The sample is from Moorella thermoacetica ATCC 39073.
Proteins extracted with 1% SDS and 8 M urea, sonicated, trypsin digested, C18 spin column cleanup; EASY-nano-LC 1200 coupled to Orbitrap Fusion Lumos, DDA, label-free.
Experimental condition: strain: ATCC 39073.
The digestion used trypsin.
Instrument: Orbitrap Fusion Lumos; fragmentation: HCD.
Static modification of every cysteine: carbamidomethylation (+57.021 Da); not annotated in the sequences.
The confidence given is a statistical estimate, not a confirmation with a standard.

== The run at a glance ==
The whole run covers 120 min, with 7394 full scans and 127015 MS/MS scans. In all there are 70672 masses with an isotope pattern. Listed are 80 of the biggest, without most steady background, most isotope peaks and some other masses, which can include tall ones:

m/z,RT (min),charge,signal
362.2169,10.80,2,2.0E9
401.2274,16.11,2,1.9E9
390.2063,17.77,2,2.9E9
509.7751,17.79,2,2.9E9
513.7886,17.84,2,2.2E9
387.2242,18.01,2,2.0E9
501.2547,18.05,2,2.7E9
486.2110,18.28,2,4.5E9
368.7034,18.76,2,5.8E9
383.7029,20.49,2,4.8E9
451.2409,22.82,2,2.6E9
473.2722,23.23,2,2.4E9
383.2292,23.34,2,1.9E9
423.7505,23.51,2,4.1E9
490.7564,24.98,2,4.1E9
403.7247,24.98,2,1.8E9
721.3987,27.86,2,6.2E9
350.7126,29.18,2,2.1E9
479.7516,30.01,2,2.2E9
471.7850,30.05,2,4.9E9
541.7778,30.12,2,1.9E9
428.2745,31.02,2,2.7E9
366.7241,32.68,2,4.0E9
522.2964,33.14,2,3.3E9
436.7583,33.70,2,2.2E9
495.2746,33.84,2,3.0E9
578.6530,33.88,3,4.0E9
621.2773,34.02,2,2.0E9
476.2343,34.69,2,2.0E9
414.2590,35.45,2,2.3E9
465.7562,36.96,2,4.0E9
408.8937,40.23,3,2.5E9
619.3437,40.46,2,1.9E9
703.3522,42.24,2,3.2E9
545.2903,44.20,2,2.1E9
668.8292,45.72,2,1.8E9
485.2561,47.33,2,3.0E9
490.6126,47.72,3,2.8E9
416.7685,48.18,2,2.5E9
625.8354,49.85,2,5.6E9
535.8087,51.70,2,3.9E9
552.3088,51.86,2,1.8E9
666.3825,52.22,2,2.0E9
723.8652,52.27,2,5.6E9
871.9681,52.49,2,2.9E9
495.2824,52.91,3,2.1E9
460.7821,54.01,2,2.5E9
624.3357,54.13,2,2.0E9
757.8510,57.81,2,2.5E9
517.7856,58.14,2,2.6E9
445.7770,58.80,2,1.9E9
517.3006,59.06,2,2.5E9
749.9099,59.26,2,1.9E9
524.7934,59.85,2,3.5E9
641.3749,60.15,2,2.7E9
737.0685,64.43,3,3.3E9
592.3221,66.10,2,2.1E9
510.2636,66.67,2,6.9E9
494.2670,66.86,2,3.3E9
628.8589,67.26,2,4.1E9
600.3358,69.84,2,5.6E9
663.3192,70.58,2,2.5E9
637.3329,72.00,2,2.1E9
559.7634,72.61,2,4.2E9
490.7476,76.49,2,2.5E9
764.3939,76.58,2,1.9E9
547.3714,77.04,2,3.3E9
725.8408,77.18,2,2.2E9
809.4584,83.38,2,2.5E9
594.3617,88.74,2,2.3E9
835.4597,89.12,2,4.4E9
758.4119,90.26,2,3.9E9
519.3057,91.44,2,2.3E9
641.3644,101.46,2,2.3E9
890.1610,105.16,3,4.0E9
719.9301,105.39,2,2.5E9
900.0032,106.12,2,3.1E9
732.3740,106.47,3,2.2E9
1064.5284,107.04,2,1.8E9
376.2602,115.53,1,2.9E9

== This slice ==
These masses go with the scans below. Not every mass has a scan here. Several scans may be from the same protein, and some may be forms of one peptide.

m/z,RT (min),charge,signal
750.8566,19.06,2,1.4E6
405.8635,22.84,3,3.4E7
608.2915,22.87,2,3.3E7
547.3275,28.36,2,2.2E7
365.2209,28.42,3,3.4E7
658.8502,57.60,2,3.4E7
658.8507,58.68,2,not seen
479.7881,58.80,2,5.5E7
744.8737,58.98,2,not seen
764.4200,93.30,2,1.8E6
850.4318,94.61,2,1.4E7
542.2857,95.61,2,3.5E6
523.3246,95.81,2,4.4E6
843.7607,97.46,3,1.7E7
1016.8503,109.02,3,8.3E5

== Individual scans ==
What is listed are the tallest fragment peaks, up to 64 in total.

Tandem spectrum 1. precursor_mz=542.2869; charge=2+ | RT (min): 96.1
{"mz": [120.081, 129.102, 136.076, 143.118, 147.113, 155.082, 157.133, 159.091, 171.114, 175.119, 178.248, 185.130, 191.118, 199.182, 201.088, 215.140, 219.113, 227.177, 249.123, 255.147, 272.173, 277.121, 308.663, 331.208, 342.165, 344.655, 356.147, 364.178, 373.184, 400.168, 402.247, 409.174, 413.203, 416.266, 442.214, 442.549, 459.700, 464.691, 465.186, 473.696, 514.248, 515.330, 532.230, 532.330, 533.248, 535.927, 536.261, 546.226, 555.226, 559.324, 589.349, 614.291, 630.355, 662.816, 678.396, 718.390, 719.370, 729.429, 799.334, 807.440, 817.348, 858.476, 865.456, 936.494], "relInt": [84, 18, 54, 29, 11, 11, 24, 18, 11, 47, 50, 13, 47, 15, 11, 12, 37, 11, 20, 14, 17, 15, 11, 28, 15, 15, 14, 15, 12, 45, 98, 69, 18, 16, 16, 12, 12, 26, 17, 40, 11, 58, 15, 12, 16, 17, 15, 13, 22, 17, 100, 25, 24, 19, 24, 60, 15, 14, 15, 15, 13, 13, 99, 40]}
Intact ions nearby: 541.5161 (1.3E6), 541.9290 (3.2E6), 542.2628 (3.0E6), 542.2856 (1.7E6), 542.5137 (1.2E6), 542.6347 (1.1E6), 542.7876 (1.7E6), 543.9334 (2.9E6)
Best hit: FAFEGFLPR
Conf.: confident
Protein: Ribosomal RNA small subunit methyltransferase I (rsmI, Q2RMF4)
Fragment matches: 120.08 -> imm. F, 175.12 -> y1, 191.12 -> a2, 219.11 -> b2, 255.15 -> y2-NH3, 272.17 -> y2, 532.33 -> y4, 589.35 -> y5, 718.39 -> y6, 865.46 -> y7, 936.49 -> y8

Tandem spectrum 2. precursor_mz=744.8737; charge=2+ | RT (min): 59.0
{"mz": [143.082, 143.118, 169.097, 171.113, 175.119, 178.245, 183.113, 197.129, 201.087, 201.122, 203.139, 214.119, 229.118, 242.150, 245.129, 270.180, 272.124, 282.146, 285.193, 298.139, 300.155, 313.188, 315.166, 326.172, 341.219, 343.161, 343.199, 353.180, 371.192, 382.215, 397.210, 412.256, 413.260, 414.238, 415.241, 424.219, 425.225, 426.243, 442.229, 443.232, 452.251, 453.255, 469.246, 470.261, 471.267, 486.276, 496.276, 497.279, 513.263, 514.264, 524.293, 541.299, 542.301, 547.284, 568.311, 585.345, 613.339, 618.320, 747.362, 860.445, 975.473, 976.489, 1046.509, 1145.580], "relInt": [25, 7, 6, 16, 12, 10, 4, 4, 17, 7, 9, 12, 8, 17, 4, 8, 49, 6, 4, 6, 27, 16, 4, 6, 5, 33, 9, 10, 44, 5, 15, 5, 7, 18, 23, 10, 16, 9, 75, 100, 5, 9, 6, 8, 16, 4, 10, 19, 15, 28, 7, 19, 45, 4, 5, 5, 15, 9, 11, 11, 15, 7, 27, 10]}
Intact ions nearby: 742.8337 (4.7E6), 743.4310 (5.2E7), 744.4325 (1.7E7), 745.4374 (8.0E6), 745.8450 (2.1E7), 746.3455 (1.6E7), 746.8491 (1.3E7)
Best hit: AAAEVADLEASGLDR selected as M+1
Conf.: confident
Protein: Ribosomal RNA small subunit methyltransferase I (rsmI, Q2RMF4)
Fragment matches: 143.08 -> b2, 175.12 -> y1, 214.12 -> b3, 272.12 -> int. AAE, 282.15 -> int. AEV-H2O, 300.16 -> int. AEV, 315.17 -> a4, 343.16 -> b4, 371.19 -> int. AAEV, 424.22 -> b5-H2O, 442.23 -> b5, 513.26 -> b6, 514.26 -> b6 13C, 547.28 -> y5, 618.32 -> y6, 747.36 -> y7, 860.45 -> y8, 975.47 -> y9, 1046.51 -> y10, 1145.58 -> y11

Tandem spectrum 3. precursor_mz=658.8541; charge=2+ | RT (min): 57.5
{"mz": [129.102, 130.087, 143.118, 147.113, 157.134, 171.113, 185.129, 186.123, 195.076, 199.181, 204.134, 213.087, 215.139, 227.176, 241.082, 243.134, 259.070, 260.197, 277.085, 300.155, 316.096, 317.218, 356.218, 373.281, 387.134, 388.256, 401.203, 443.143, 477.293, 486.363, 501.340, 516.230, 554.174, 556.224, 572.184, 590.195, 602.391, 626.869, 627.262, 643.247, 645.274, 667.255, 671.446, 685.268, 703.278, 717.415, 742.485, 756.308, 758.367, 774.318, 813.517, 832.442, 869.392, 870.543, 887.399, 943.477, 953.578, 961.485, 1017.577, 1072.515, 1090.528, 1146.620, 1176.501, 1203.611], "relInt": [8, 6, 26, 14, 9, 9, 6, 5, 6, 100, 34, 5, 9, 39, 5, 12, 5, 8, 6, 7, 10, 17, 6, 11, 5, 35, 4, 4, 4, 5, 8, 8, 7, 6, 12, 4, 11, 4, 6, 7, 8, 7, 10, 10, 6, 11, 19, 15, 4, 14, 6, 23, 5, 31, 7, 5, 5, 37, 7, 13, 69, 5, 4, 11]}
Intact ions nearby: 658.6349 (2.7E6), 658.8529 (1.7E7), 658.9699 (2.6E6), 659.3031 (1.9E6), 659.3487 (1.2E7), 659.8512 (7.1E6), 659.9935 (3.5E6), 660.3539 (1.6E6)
Best hit: LLEEDDTIAIGK
Conf.: confident
Protein: Beta-lactamase-like protein (Moth_1678, Q2RHV9)
Fragment matches: 129.10 -> y1-H2O, 130.09 -> y1-NH3, 143.12 -> int. IG-CO, 147.11 -> y1, 157.13 -> int. IA-CO, 171.11 -> int. IG, 185.13 -> int. IA, 186.12 -> y2-H2O, 199.18 -> a2, 204.13 -> y2, 215.14 -> int. TI, 227.18 -> b2, 243.13 -> int. LE, 317.22 -> y3, 356.22 -> b3, 388.26 -> y4, 401.20 -> int. DTIA, 501.34 -> y5, 602.39 -> y6, 717.42 -> y7, 832.44 -> y8, 943.48 -> y9-H2O, 961.49 -> y9, 1072.52 -> y10-H2O, 1090.53 -> y10, 1203.61 -> y11

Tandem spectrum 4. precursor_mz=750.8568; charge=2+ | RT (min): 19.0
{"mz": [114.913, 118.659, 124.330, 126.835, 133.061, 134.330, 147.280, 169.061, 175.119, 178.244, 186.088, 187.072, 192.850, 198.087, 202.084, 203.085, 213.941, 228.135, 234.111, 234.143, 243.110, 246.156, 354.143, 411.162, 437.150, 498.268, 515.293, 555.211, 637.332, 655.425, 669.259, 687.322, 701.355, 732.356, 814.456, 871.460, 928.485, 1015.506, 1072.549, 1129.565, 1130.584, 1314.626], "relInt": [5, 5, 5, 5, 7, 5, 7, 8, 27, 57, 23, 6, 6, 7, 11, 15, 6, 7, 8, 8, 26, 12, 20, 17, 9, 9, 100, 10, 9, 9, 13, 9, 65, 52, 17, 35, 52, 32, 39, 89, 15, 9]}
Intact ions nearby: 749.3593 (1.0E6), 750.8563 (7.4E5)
Best hit: EGGQGGSGGLGEPATAR
Conf.: confident
Protein: Ribosomal RNA small subunit methyltransferase I (rsmI, Q2RMF4)
Fragment matches: 169.06 -> b2-H2O, 175.12 -> y1, 186.09 -> int. GQ, 187.07 -> b2, 202.08 -> int. GGS, 228.14 -> int. GGL, 243.11 -> int. GGQ, 246.16 -> y2, 354.14 -> b4-H2O, 411.16 -> b5-H2O, 498.27 -> y5-NH3, 515.29 -> y5, 555.21 -> b7-H2O, 669.26 -> b9-H2O, 701.36 -> y7, 814.46 -> y8, 871.46 -> y9, 928.49 -> y10, 1015.51 -> y11, 1072.55 -> y12, 1129.57 -> y13, 1314.63 -> y15

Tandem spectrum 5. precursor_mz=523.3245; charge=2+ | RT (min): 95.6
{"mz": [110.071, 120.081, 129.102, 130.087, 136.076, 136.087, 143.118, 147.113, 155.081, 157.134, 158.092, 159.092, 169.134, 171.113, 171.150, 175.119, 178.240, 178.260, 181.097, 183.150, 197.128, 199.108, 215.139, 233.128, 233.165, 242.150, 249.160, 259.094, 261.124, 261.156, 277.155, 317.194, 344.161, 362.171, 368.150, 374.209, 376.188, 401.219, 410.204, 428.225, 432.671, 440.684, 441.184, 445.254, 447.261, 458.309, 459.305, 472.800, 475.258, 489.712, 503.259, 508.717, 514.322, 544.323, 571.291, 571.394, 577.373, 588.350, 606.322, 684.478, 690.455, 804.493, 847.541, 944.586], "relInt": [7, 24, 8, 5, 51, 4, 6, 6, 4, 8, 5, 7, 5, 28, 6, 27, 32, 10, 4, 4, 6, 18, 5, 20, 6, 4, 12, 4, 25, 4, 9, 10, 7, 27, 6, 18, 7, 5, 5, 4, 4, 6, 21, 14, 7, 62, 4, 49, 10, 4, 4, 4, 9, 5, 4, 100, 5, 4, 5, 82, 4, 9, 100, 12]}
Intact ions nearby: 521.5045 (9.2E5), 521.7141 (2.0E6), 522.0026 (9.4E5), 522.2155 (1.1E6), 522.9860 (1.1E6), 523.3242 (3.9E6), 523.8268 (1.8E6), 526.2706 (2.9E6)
Best hit: TPYLLGLLR
Conf.: confident
Protein: Ribosomal RNA small subunit methyltransferase I (rsmI, Q2RMF4)
Fragment matches: 136.08 -> imm. Y, 158.09 -> y1-NH3, 171.11 -> a2, 175.12 -> y1, 181.10 -> b2-H2O, 199.11 -> b2, 233.13 -> int. PY-CO, 249.16 -> int. YL-CO, 261.12 -> int. PY, 277.16 -> int. YL, 344.16 -> b3-H2O, 362.17 -> b3, 374.21 -> int. PYL, 447.26 -> a4, 458.31 -> y4, 472.80 -> y8²⁺, 475.26 -> b4, 514.32 -> p-H2O²⁺, 571.39 -> y5, 684.48 -> y6, 847.54 -> y7, 944.59 -> y8

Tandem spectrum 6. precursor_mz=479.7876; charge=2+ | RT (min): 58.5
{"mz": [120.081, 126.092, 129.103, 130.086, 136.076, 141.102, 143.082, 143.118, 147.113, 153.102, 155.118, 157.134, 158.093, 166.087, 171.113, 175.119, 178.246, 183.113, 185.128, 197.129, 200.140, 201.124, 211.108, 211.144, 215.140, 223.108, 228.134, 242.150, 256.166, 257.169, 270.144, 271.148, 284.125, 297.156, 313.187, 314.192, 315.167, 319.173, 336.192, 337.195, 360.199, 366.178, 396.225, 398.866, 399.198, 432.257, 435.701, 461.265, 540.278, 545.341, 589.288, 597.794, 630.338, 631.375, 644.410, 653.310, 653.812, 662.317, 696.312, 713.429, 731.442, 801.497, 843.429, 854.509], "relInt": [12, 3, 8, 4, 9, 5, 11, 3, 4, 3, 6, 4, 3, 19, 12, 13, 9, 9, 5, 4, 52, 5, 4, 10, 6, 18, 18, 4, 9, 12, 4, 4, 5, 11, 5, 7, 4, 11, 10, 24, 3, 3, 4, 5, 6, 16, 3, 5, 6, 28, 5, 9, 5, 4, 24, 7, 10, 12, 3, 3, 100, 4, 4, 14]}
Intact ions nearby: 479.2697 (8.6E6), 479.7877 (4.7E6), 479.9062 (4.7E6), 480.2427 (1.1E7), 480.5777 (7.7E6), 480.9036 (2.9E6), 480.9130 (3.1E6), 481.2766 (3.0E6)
Best hit: NLSVLLGSR
Conf.: confident
Protein: Beta-lactamase-like protein (Moth_1678, Q2RHV9)
Fragment matches: 143.12 -> int. LG-CO, 158.09 -> y1-NH3, 171.11 -> int. LG, 175.12 -> y1, 183.11 -> int. LS-H2O, 200.14 -> a2, 201.12 -> int. LS, 211.11 -> b2-NH3, 228.13 -> b2, 297.16 -> b3-H2O, 314.19 -> y6-NH3²⁺, 315.17 -> b3, 319.17 -> y3, 396.23 -> b4-H2O, 432.26 -> y4, 545.34 -> y5, 644.41 -> y6, 713.43 -> y7-H2O, 731.44 -> y7

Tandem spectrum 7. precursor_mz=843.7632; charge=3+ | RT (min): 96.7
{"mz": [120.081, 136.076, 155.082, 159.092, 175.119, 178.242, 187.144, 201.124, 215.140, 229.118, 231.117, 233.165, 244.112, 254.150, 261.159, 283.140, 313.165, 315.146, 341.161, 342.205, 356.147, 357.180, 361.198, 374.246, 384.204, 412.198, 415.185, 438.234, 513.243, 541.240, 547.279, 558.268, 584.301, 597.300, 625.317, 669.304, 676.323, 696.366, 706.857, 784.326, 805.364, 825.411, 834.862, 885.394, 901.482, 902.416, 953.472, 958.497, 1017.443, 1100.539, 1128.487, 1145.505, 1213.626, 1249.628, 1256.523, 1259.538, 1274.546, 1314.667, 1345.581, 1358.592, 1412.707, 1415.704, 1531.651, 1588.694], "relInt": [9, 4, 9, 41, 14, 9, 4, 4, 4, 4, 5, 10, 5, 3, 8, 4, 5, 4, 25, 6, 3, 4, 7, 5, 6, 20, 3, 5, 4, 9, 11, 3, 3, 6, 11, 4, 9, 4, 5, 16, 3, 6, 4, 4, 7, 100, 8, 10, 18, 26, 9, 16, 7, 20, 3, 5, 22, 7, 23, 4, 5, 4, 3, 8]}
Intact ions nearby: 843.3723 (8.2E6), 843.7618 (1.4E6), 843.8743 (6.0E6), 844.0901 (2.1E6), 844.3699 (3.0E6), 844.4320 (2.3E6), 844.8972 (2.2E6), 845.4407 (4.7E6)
Best hit: LFTLDDALEVYPGHGPASTIGAER
Conf.: probable
Protein: Beta-lactamase-like protein (Moth_1678, Q2RHV9)
Fragment matches: 120.08 -> imm. F, 136.08 -> imm. Y, 175.12 -> y1, 233.17 -> a2, 261.16 -> b2, 625.32 -> y13²⁺, 706.86 -> y14²⁺, 901.48 -> y9, 958.50 -> y10, 1249.63 -> y13, 1412.71 -> y14
Another precursor seems to contribute: GTITTIFQEVGYTTR (2+), giving 597.30 -> y5, 696.37 -> y6, 825.41 -> y7, 953.47 -> y8, 1100.54 -> y9, 1213.63 -> y10, 1314.67 -> y11

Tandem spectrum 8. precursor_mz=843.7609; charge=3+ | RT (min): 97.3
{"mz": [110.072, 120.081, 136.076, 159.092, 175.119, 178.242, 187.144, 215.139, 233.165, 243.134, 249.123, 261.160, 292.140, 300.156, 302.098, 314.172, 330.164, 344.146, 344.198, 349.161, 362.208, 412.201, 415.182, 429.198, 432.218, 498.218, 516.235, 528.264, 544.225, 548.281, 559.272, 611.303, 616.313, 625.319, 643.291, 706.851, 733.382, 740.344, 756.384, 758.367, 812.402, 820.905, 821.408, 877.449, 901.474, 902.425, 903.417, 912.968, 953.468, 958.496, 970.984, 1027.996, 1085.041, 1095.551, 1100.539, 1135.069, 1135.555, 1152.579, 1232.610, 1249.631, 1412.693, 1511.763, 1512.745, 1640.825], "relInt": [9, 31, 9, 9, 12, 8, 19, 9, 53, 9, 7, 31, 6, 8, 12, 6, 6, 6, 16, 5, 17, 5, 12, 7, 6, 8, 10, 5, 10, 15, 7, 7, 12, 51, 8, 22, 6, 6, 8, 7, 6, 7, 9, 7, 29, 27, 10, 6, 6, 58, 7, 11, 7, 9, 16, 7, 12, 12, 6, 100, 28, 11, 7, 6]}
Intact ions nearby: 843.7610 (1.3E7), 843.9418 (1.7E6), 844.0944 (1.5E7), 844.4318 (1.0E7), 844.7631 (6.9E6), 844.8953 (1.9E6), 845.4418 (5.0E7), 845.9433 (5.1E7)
The same precursor as scan 7. Shared peaks include that scan's b2, y1, y9, y10, y13, y13²⁺, y14 and y14²⁺.
Best hit: LFTLDDALEVYPGHGPASTIGAER
Conf.: confident
Protein: Beta-lactamase-like protein (Moth_1678, Q2RHV9)
Fragment matches: 110.07 -> imm. H, 120.08 -> imm. F, 136.08 -> imm. Y, 175.12 -> y1, 187.14 -> int. TL-CO, 215.14 -> int. TL, 233.17 -> a2, 243.13 -> int. LE, 249.12 -> int. FT, 261.16 -> b2, 292.14 -> int. PGH, 300.16 -> int. DAL, 302.10 -> int. DDA, 314.17 -> int. ALE, 330.16 -> int. TLD, 344.15 -> int. LDD, 344.20 -> b3-H2O, 349.16 -> int. PGHG, 362.21 -> b3, 415.18 -> int. LDDA, 429.20 -> int. DALE, 432.22 -> y4, 548.28 -> y11²⁺, 616.31 -> y13-H2O²⁺, 625.32 -> y13²⁺, 706.85 -> y14²⁺, 733.38 -> y7, 756.38 -> y15²⁺, 758.37 -> b7-H2O, 820.91 -> y16²⁺, 821.41 -> y16²⁺ 13C, 877.45 -> y17²⁺, 901.47 -> y9, 912.97 -> y18²⁺, 958.50 -> y10, 1028.00 -> y20²⁺, 1095.55 -> y11, 1135.07 -> y22²⁺, 1135.56 -> y12-NH3, 1152.58 -> y12, 1232.61 -> y13-NH3, 1249.63 -> y13, 1412.69 -> y14, 1511.76 -> y15

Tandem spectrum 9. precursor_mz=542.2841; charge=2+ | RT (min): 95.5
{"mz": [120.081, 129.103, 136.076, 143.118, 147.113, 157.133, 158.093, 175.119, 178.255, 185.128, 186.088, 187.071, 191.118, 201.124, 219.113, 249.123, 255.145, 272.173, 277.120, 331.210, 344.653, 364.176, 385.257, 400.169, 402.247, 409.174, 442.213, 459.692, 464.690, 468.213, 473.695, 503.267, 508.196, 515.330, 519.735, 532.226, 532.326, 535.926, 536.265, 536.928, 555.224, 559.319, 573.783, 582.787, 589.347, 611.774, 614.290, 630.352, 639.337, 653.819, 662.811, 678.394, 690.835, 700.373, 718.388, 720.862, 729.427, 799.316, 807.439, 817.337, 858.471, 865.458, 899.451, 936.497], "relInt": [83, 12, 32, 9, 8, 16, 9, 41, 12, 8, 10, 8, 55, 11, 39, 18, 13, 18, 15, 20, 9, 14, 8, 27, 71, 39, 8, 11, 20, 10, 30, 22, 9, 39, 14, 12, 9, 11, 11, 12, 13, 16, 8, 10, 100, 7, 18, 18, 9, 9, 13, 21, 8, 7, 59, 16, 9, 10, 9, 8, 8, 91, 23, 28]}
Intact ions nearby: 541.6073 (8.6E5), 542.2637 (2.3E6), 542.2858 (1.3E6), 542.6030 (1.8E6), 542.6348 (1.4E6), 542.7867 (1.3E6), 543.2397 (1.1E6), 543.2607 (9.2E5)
The same precursor as scan 1. Recurring here: scan 1's b2, y1, y2, y4, y5, y6, y7 and y8.
Best hit: FAFEGFLPR
Conf.: confident
Protein: Ribosomal RNA small subunit methyltransferase I (rsmI, Q2RMF4)
Fragment matches: 120.08 -> imm. F, 158.09 -> y1-NH3, 175.12 -> y1, 187.07 -> int. EG, 191.12 -> a2, 219.11 -> b2, 249.12 -> int. FE-CO, 255.15 -> y2-NH3, 272.17 -> y2, 277.12 -> int. FE, 385.26 -> y3, 532.33 -> y4, 589.35 -> y5, 700.37 -> y6-H2O, 718.39 -> y6, 865.46 -> y7, 936.50 -> y8

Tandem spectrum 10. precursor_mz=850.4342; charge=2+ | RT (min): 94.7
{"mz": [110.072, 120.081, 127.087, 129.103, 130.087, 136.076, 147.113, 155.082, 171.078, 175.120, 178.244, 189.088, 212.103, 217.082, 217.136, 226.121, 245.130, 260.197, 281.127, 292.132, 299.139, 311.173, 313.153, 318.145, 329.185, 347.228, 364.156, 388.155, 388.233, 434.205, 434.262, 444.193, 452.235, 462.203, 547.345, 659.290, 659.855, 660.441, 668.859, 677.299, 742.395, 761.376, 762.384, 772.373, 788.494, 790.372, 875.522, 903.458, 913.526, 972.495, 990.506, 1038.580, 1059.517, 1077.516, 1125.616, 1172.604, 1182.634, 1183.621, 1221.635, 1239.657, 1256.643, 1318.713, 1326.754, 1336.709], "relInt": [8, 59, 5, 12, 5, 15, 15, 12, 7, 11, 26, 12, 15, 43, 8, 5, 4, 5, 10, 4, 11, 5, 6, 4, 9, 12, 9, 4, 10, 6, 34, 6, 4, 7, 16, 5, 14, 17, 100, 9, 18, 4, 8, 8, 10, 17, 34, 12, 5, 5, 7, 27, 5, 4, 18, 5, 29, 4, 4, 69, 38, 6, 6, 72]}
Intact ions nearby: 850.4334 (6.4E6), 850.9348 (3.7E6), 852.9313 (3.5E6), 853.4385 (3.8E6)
Best hit: TDFPGGSYSQLISSIK
Conf.: confident
Protein: Beta-lactamase-like protein (Moth_1678, Q2RHV9)
Fragment matches: 120.08 -> imm. F, 127.09 -> int. PG-CO, 129.10 -> y1-H2O, 130.09 -> y1-NH3, 136.08 -> imm. Y, 147.11 -> y1, 155.08 -> int. PG, 189.09 -> a2, 212.10 -> int. PGG, 217.08 -> b2, 217.14 -> int. FP-CO, 245.13 -> int. FP, 260.20 -> y2, 347.23 -> y3, 364.16 -> b3, 434.26 -> y4, 547.35 -> y5, 659.86 -> y13-H2O²⁺, 668.86 -> y13²⁺, 742.40 -> y14²⁺, 788.49 -> y7, 875.52 -> y8, 1038.58 -> y9, 1125.62 -> y10, 1182.63 -> y11, 1221.64 -> y12-H2O, 1239.66 -> y12, 1318.71 -> y13-H2O, 1336.71 -> y13

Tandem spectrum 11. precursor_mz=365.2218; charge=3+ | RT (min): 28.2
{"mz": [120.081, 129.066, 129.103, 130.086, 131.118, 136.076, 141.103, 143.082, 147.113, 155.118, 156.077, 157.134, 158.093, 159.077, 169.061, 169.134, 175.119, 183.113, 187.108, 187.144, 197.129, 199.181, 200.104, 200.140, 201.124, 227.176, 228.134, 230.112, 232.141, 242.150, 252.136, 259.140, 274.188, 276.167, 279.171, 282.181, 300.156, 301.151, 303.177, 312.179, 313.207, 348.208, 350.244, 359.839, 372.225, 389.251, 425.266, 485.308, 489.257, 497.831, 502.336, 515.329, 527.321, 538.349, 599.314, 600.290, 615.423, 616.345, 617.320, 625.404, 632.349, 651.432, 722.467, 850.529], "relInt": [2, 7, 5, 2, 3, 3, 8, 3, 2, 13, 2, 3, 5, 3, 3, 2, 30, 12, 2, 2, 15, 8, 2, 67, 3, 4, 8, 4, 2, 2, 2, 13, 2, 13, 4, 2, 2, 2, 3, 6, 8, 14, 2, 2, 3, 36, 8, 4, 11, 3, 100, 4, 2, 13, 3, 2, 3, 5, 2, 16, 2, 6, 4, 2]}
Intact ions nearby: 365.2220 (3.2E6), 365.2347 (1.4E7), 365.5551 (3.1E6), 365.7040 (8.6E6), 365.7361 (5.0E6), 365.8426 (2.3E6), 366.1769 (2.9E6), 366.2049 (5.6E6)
Best hit: AATGAAILIHR
Conf.: probable
Protein: Beta-lactamase-like protein (Moth_1678, Q2RHV9)
Fragment matches: 143.08 -> b2, 158.09 -> y1-NH3, 175.12 -> y1, 301.15 -> b4, 312.18 -> y2, 425.27 -> y3, 538.35 -> y4, 651.43 -> y5, 722.47 -> y6, 850.53 -> y8

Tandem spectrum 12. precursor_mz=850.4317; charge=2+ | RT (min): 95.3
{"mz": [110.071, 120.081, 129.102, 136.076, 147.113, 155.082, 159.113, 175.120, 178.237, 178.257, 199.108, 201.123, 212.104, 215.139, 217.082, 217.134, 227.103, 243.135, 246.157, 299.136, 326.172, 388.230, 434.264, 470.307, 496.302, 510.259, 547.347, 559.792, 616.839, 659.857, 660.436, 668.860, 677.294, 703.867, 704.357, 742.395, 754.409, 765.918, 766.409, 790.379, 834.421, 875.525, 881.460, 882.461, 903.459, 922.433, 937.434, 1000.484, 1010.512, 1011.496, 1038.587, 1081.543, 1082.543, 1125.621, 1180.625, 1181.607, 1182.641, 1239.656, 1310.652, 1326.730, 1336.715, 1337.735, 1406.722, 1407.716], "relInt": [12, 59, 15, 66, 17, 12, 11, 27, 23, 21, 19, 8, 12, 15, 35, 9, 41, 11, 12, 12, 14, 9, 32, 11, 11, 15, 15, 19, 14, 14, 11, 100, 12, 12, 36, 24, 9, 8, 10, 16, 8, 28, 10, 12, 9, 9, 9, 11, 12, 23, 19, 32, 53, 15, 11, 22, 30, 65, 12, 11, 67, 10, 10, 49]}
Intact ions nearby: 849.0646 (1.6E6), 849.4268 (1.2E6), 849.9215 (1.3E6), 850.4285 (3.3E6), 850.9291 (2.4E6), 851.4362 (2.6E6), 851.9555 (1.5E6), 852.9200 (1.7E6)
The same precursor as scan 10. Recurring here: scan 10's y8, y9, y10, y11, y12, y13, y13²⁺ and y14²⁺.
Best hit: TDFPGGSYSQLISSIK
Conf.: confident
Protein: Beta-lactamase-like protein (Moth_1678, Q2RHV9)
Fragment matches: 120.08 -> imm. F, 129.10 -> y1-H2O, 136.08 -> imm. Y, 147.11 -> y1, 155.08 -> int. PG, 201.12 -> int. IS, 212.10 -> int. PGG, 217.08 -> b2, 299.14 -> int. PGGS, 434.26 -> y4, 547.35 -> y5, 659.86 -> y13-H2O²⁺, 660.44 -> y6, 668.86 -> y13²⁺, 742.40 -> y14²⁺, 875.53 -> y8, 1038.59 -> y9, 1125.62 -> y10, 1182.64 -> y11, 1239.66 -> y12, 1336.72 -> y13

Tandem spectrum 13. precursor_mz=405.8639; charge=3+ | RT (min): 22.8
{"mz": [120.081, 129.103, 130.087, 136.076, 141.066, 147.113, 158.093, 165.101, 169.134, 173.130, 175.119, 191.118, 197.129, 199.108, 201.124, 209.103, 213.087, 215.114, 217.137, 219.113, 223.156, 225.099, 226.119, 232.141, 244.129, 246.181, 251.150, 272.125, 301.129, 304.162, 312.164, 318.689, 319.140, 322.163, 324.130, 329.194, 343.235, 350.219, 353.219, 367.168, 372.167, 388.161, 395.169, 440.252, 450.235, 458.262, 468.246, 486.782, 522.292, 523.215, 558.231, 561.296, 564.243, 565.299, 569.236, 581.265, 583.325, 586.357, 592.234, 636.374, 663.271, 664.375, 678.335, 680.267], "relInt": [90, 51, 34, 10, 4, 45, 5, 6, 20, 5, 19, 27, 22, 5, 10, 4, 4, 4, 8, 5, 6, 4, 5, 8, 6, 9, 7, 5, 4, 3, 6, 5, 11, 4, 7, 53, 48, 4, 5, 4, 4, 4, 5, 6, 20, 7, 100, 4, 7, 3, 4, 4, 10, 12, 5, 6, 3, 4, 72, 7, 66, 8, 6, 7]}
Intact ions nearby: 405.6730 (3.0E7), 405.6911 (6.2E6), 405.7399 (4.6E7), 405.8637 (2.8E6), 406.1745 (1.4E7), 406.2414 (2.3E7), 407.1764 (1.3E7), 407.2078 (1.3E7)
Best hit: ADAHYLTDPGR
Conf.: probable
Protein: Beta-lactamase-like protein (Moth_1678, Q2RHV9)
Fragment matches: 136.08 -> imm. Y, 158.09 -> y1-NH3, 165.10 -> y3²⁺, 175.12 -> y1, 215.11 -> y2-NH3, 232.14 -> y2, 312.16 -> y3-NH3, 329.19 -> y3, 395.17 -> b4, 558.23 -> b5

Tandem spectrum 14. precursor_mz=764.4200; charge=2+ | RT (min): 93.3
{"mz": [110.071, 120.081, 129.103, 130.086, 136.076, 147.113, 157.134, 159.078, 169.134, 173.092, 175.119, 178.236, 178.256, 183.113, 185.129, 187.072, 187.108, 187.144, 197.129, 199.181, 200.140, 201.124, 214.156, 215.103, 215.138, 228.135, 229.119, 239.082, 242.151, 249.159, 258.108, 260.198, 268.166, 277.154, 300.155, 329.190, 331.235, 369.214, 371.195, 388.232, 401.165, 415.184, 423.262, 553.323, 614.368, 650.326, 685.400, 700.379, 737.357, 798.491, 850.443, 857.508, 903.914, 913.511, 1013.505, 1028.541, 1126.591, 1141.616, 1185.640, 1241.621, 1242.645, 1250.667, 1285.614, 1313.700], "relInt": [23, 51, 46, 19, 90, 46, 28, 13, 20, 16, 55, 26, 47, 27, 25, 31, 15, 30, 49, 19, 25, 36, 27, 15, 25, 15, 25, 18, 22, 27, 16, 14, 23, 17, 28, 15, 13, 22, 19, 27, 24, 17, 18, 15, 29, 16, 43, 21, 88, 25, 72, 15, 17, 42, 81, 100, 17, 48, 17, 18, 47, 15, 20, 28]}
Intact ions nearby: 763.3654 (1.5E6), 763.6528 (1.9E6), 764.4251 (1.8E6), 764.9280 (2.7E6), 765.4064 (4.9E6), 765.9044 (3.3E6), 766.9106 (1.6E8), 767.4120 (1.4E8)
Best hit: LTATLDDLAATLGPR
Conf.: confident
Protein: Ribosomal RNA small subunit methyltransferase I (rsmI, Q2RMF4)
Fragment matches: 175.12 -> y1, 187.14 -> a2, 197.13 -> b2-H2O, 215.14 -> b2, 268.17 -> b3-H2O, 300.16 -> int. DLA, 329.19 -> y3, 369.21 -> b4-H2O, 371.20 -> int. DLAA, 415.18 -> int. DDLA, 614.37 -> y6, 685.40 -> y7, 798.49 -> y8, 913.51 -> y9, 1028.54 -> y10, 1141.62 -> y11, 1242.65 -> y12, 1313.70 -> y13

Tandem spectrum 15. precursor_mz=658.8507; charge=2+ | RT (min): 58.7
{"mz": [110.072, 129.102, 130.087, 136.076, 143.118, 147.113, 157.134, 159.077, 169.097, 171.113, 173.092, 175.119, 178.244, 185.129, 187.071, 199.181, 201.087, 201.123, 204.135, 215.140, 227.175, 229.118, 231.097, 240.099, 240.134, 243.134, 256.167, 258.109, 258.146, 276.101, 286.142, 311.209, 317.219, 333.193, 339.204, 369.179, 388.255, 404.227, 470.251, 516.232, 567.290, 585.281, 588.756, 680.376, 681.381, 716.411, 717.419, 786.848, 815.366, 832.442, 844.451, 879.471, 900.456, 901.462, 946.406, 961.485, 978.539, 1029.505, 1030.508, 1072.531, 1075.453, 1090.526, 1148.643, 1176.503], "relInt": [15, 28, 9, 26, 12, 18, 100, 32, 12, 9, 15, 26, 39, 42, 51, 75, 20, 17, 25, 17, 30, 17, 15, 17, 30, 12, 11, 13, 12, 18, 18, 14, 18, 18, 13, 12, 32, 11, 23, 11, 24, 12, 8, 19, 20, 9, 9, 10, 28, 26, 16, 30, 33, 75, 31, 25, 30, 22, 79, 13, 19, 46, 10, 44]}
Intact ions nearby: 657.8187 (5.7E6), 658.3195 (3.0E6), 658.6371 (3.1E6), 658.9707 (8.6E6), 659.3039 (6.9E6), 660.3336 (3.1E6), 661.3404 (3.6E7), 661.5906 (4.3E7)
The same precursor as scan 3. The peaks in common include that scan's y1, y2, y3, y4, y7, y8, y9 and y10.
Best hit: LLEEDDTIAIGK
Conf.: confident
Protein: Beta-lactamase-like protein (Moth_1678, Q2RHV9)
Fragment matches: 129.10 -> y1-H2O, 130.09 -> y1-NH3, 147.11 -> y1, 199.18 -> a2, 204.14 -> y2, 227.18 -> b2, 317.22 -> y3, 388.26 -> y4, 717.42 -> y7, 832.44 -> y8, 961.49 -> y9, 1090.53 -> y10
Another precursor seems to contribute: ALAEQEGVTEMTEDHWK (3+), giving 185.13 -> b2, 256.17 -> b3, 333.19 -> y2, 470.25 -> y3, 585.28 -> y4, 815.37 -> y6, 946.41 -> y7, 1075.45 -> y8, 1176.50 -> y9

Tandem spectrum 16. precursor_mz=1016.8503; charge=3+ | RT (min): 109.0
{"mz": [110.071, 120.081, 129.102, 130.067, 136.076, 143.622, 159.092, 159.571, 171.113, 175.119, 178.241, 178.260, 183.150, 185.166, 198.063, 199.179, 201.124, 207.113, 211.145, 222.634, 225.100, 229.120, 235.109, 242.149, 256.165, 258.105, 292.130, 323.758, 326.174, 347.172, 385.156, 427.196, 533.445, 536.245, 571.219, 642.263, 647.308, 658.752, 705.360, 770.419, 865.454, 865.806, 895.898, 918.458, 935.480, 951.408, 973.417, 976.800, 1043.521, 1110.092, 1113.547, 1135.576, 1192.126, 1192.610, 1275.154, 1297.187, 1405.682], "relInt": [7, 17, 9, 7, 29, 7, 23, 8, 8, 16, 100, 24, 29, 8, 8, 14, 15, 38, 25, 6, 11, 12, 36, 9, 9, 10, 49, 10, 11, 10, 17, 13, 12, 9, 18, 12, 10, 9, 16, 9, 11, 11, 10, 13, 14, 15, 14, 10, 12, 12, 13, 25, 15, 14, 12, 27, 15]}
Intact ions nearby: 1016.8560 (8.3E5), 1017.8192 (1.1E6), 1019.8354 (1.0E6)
Best hit: no confident match

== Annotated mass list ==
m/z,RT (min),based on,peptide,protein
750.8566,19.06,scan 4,EGGQGGSGGLGEPATAR,rsmI
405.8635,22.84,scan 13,ADAHYLTDPGR,Beta-lactamase-like protein (Q2RHV9)
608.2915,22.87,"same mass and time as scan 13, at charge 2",ADAHYLTDPGR,Beta-lactamase-like protein (Q2RHV9)
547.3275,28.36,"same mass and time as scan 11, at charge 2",AATGAAILIHR,Beta-lactamase-like protein (Q2RHV9)
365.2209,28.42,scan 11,AATGAAILIHR,Beta-lactamase-like protein (Q2RHV9)
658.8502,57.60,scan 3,LLEEDDTIAIGK,Beta-lactamase-like protein (Q2RHV9)
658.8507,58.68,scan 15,LLEEDDTIAIGK,Beta-lactamase-like protein (Q2RHV9)
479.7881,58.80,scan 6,NLSVLLGSR,Beta-lactamase-like protein (Q2RHV9)
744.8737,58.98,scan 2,AAAEVADLEASGLDR selected as M+1,rsmI
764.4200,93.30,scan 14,LTATLDDLAATLGPR,rsmI
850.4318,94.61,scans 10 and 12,TDFPGGSYSQLISSIK,Beta-lactamase-like protein (Q2RHV9)
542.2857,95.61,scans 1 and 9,FAFEGFLPR,rsmI
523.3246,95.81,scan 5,TPYLLGLLR,rsmI
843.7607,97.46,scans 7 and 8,LFTLDDALEVYPGHGPASTIGAER,Beta-lactamase-like protein (Q2RHV9)
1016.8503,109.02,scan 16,unknown,-

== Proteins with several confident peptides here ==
- Scans 1, 2, 4, 5, 9 and 14: 5 peptides of Ribosomal RNA small subunit methyltransferase I (rsmI, Q2RMF4). These scans cover residues 64-72, 129-137, 165-179, 235-249 and 276-292 of its 307 residues.
- Scans 3, 6, 7, 8, 10, 11, 12, 13 and 15: 6 peptides of Beta-lactamase-like protein (Moth_1678, Q2RHV9). These scans cover residues 70-100, 109-120, 159-174 and 177-200 of its 207 residues.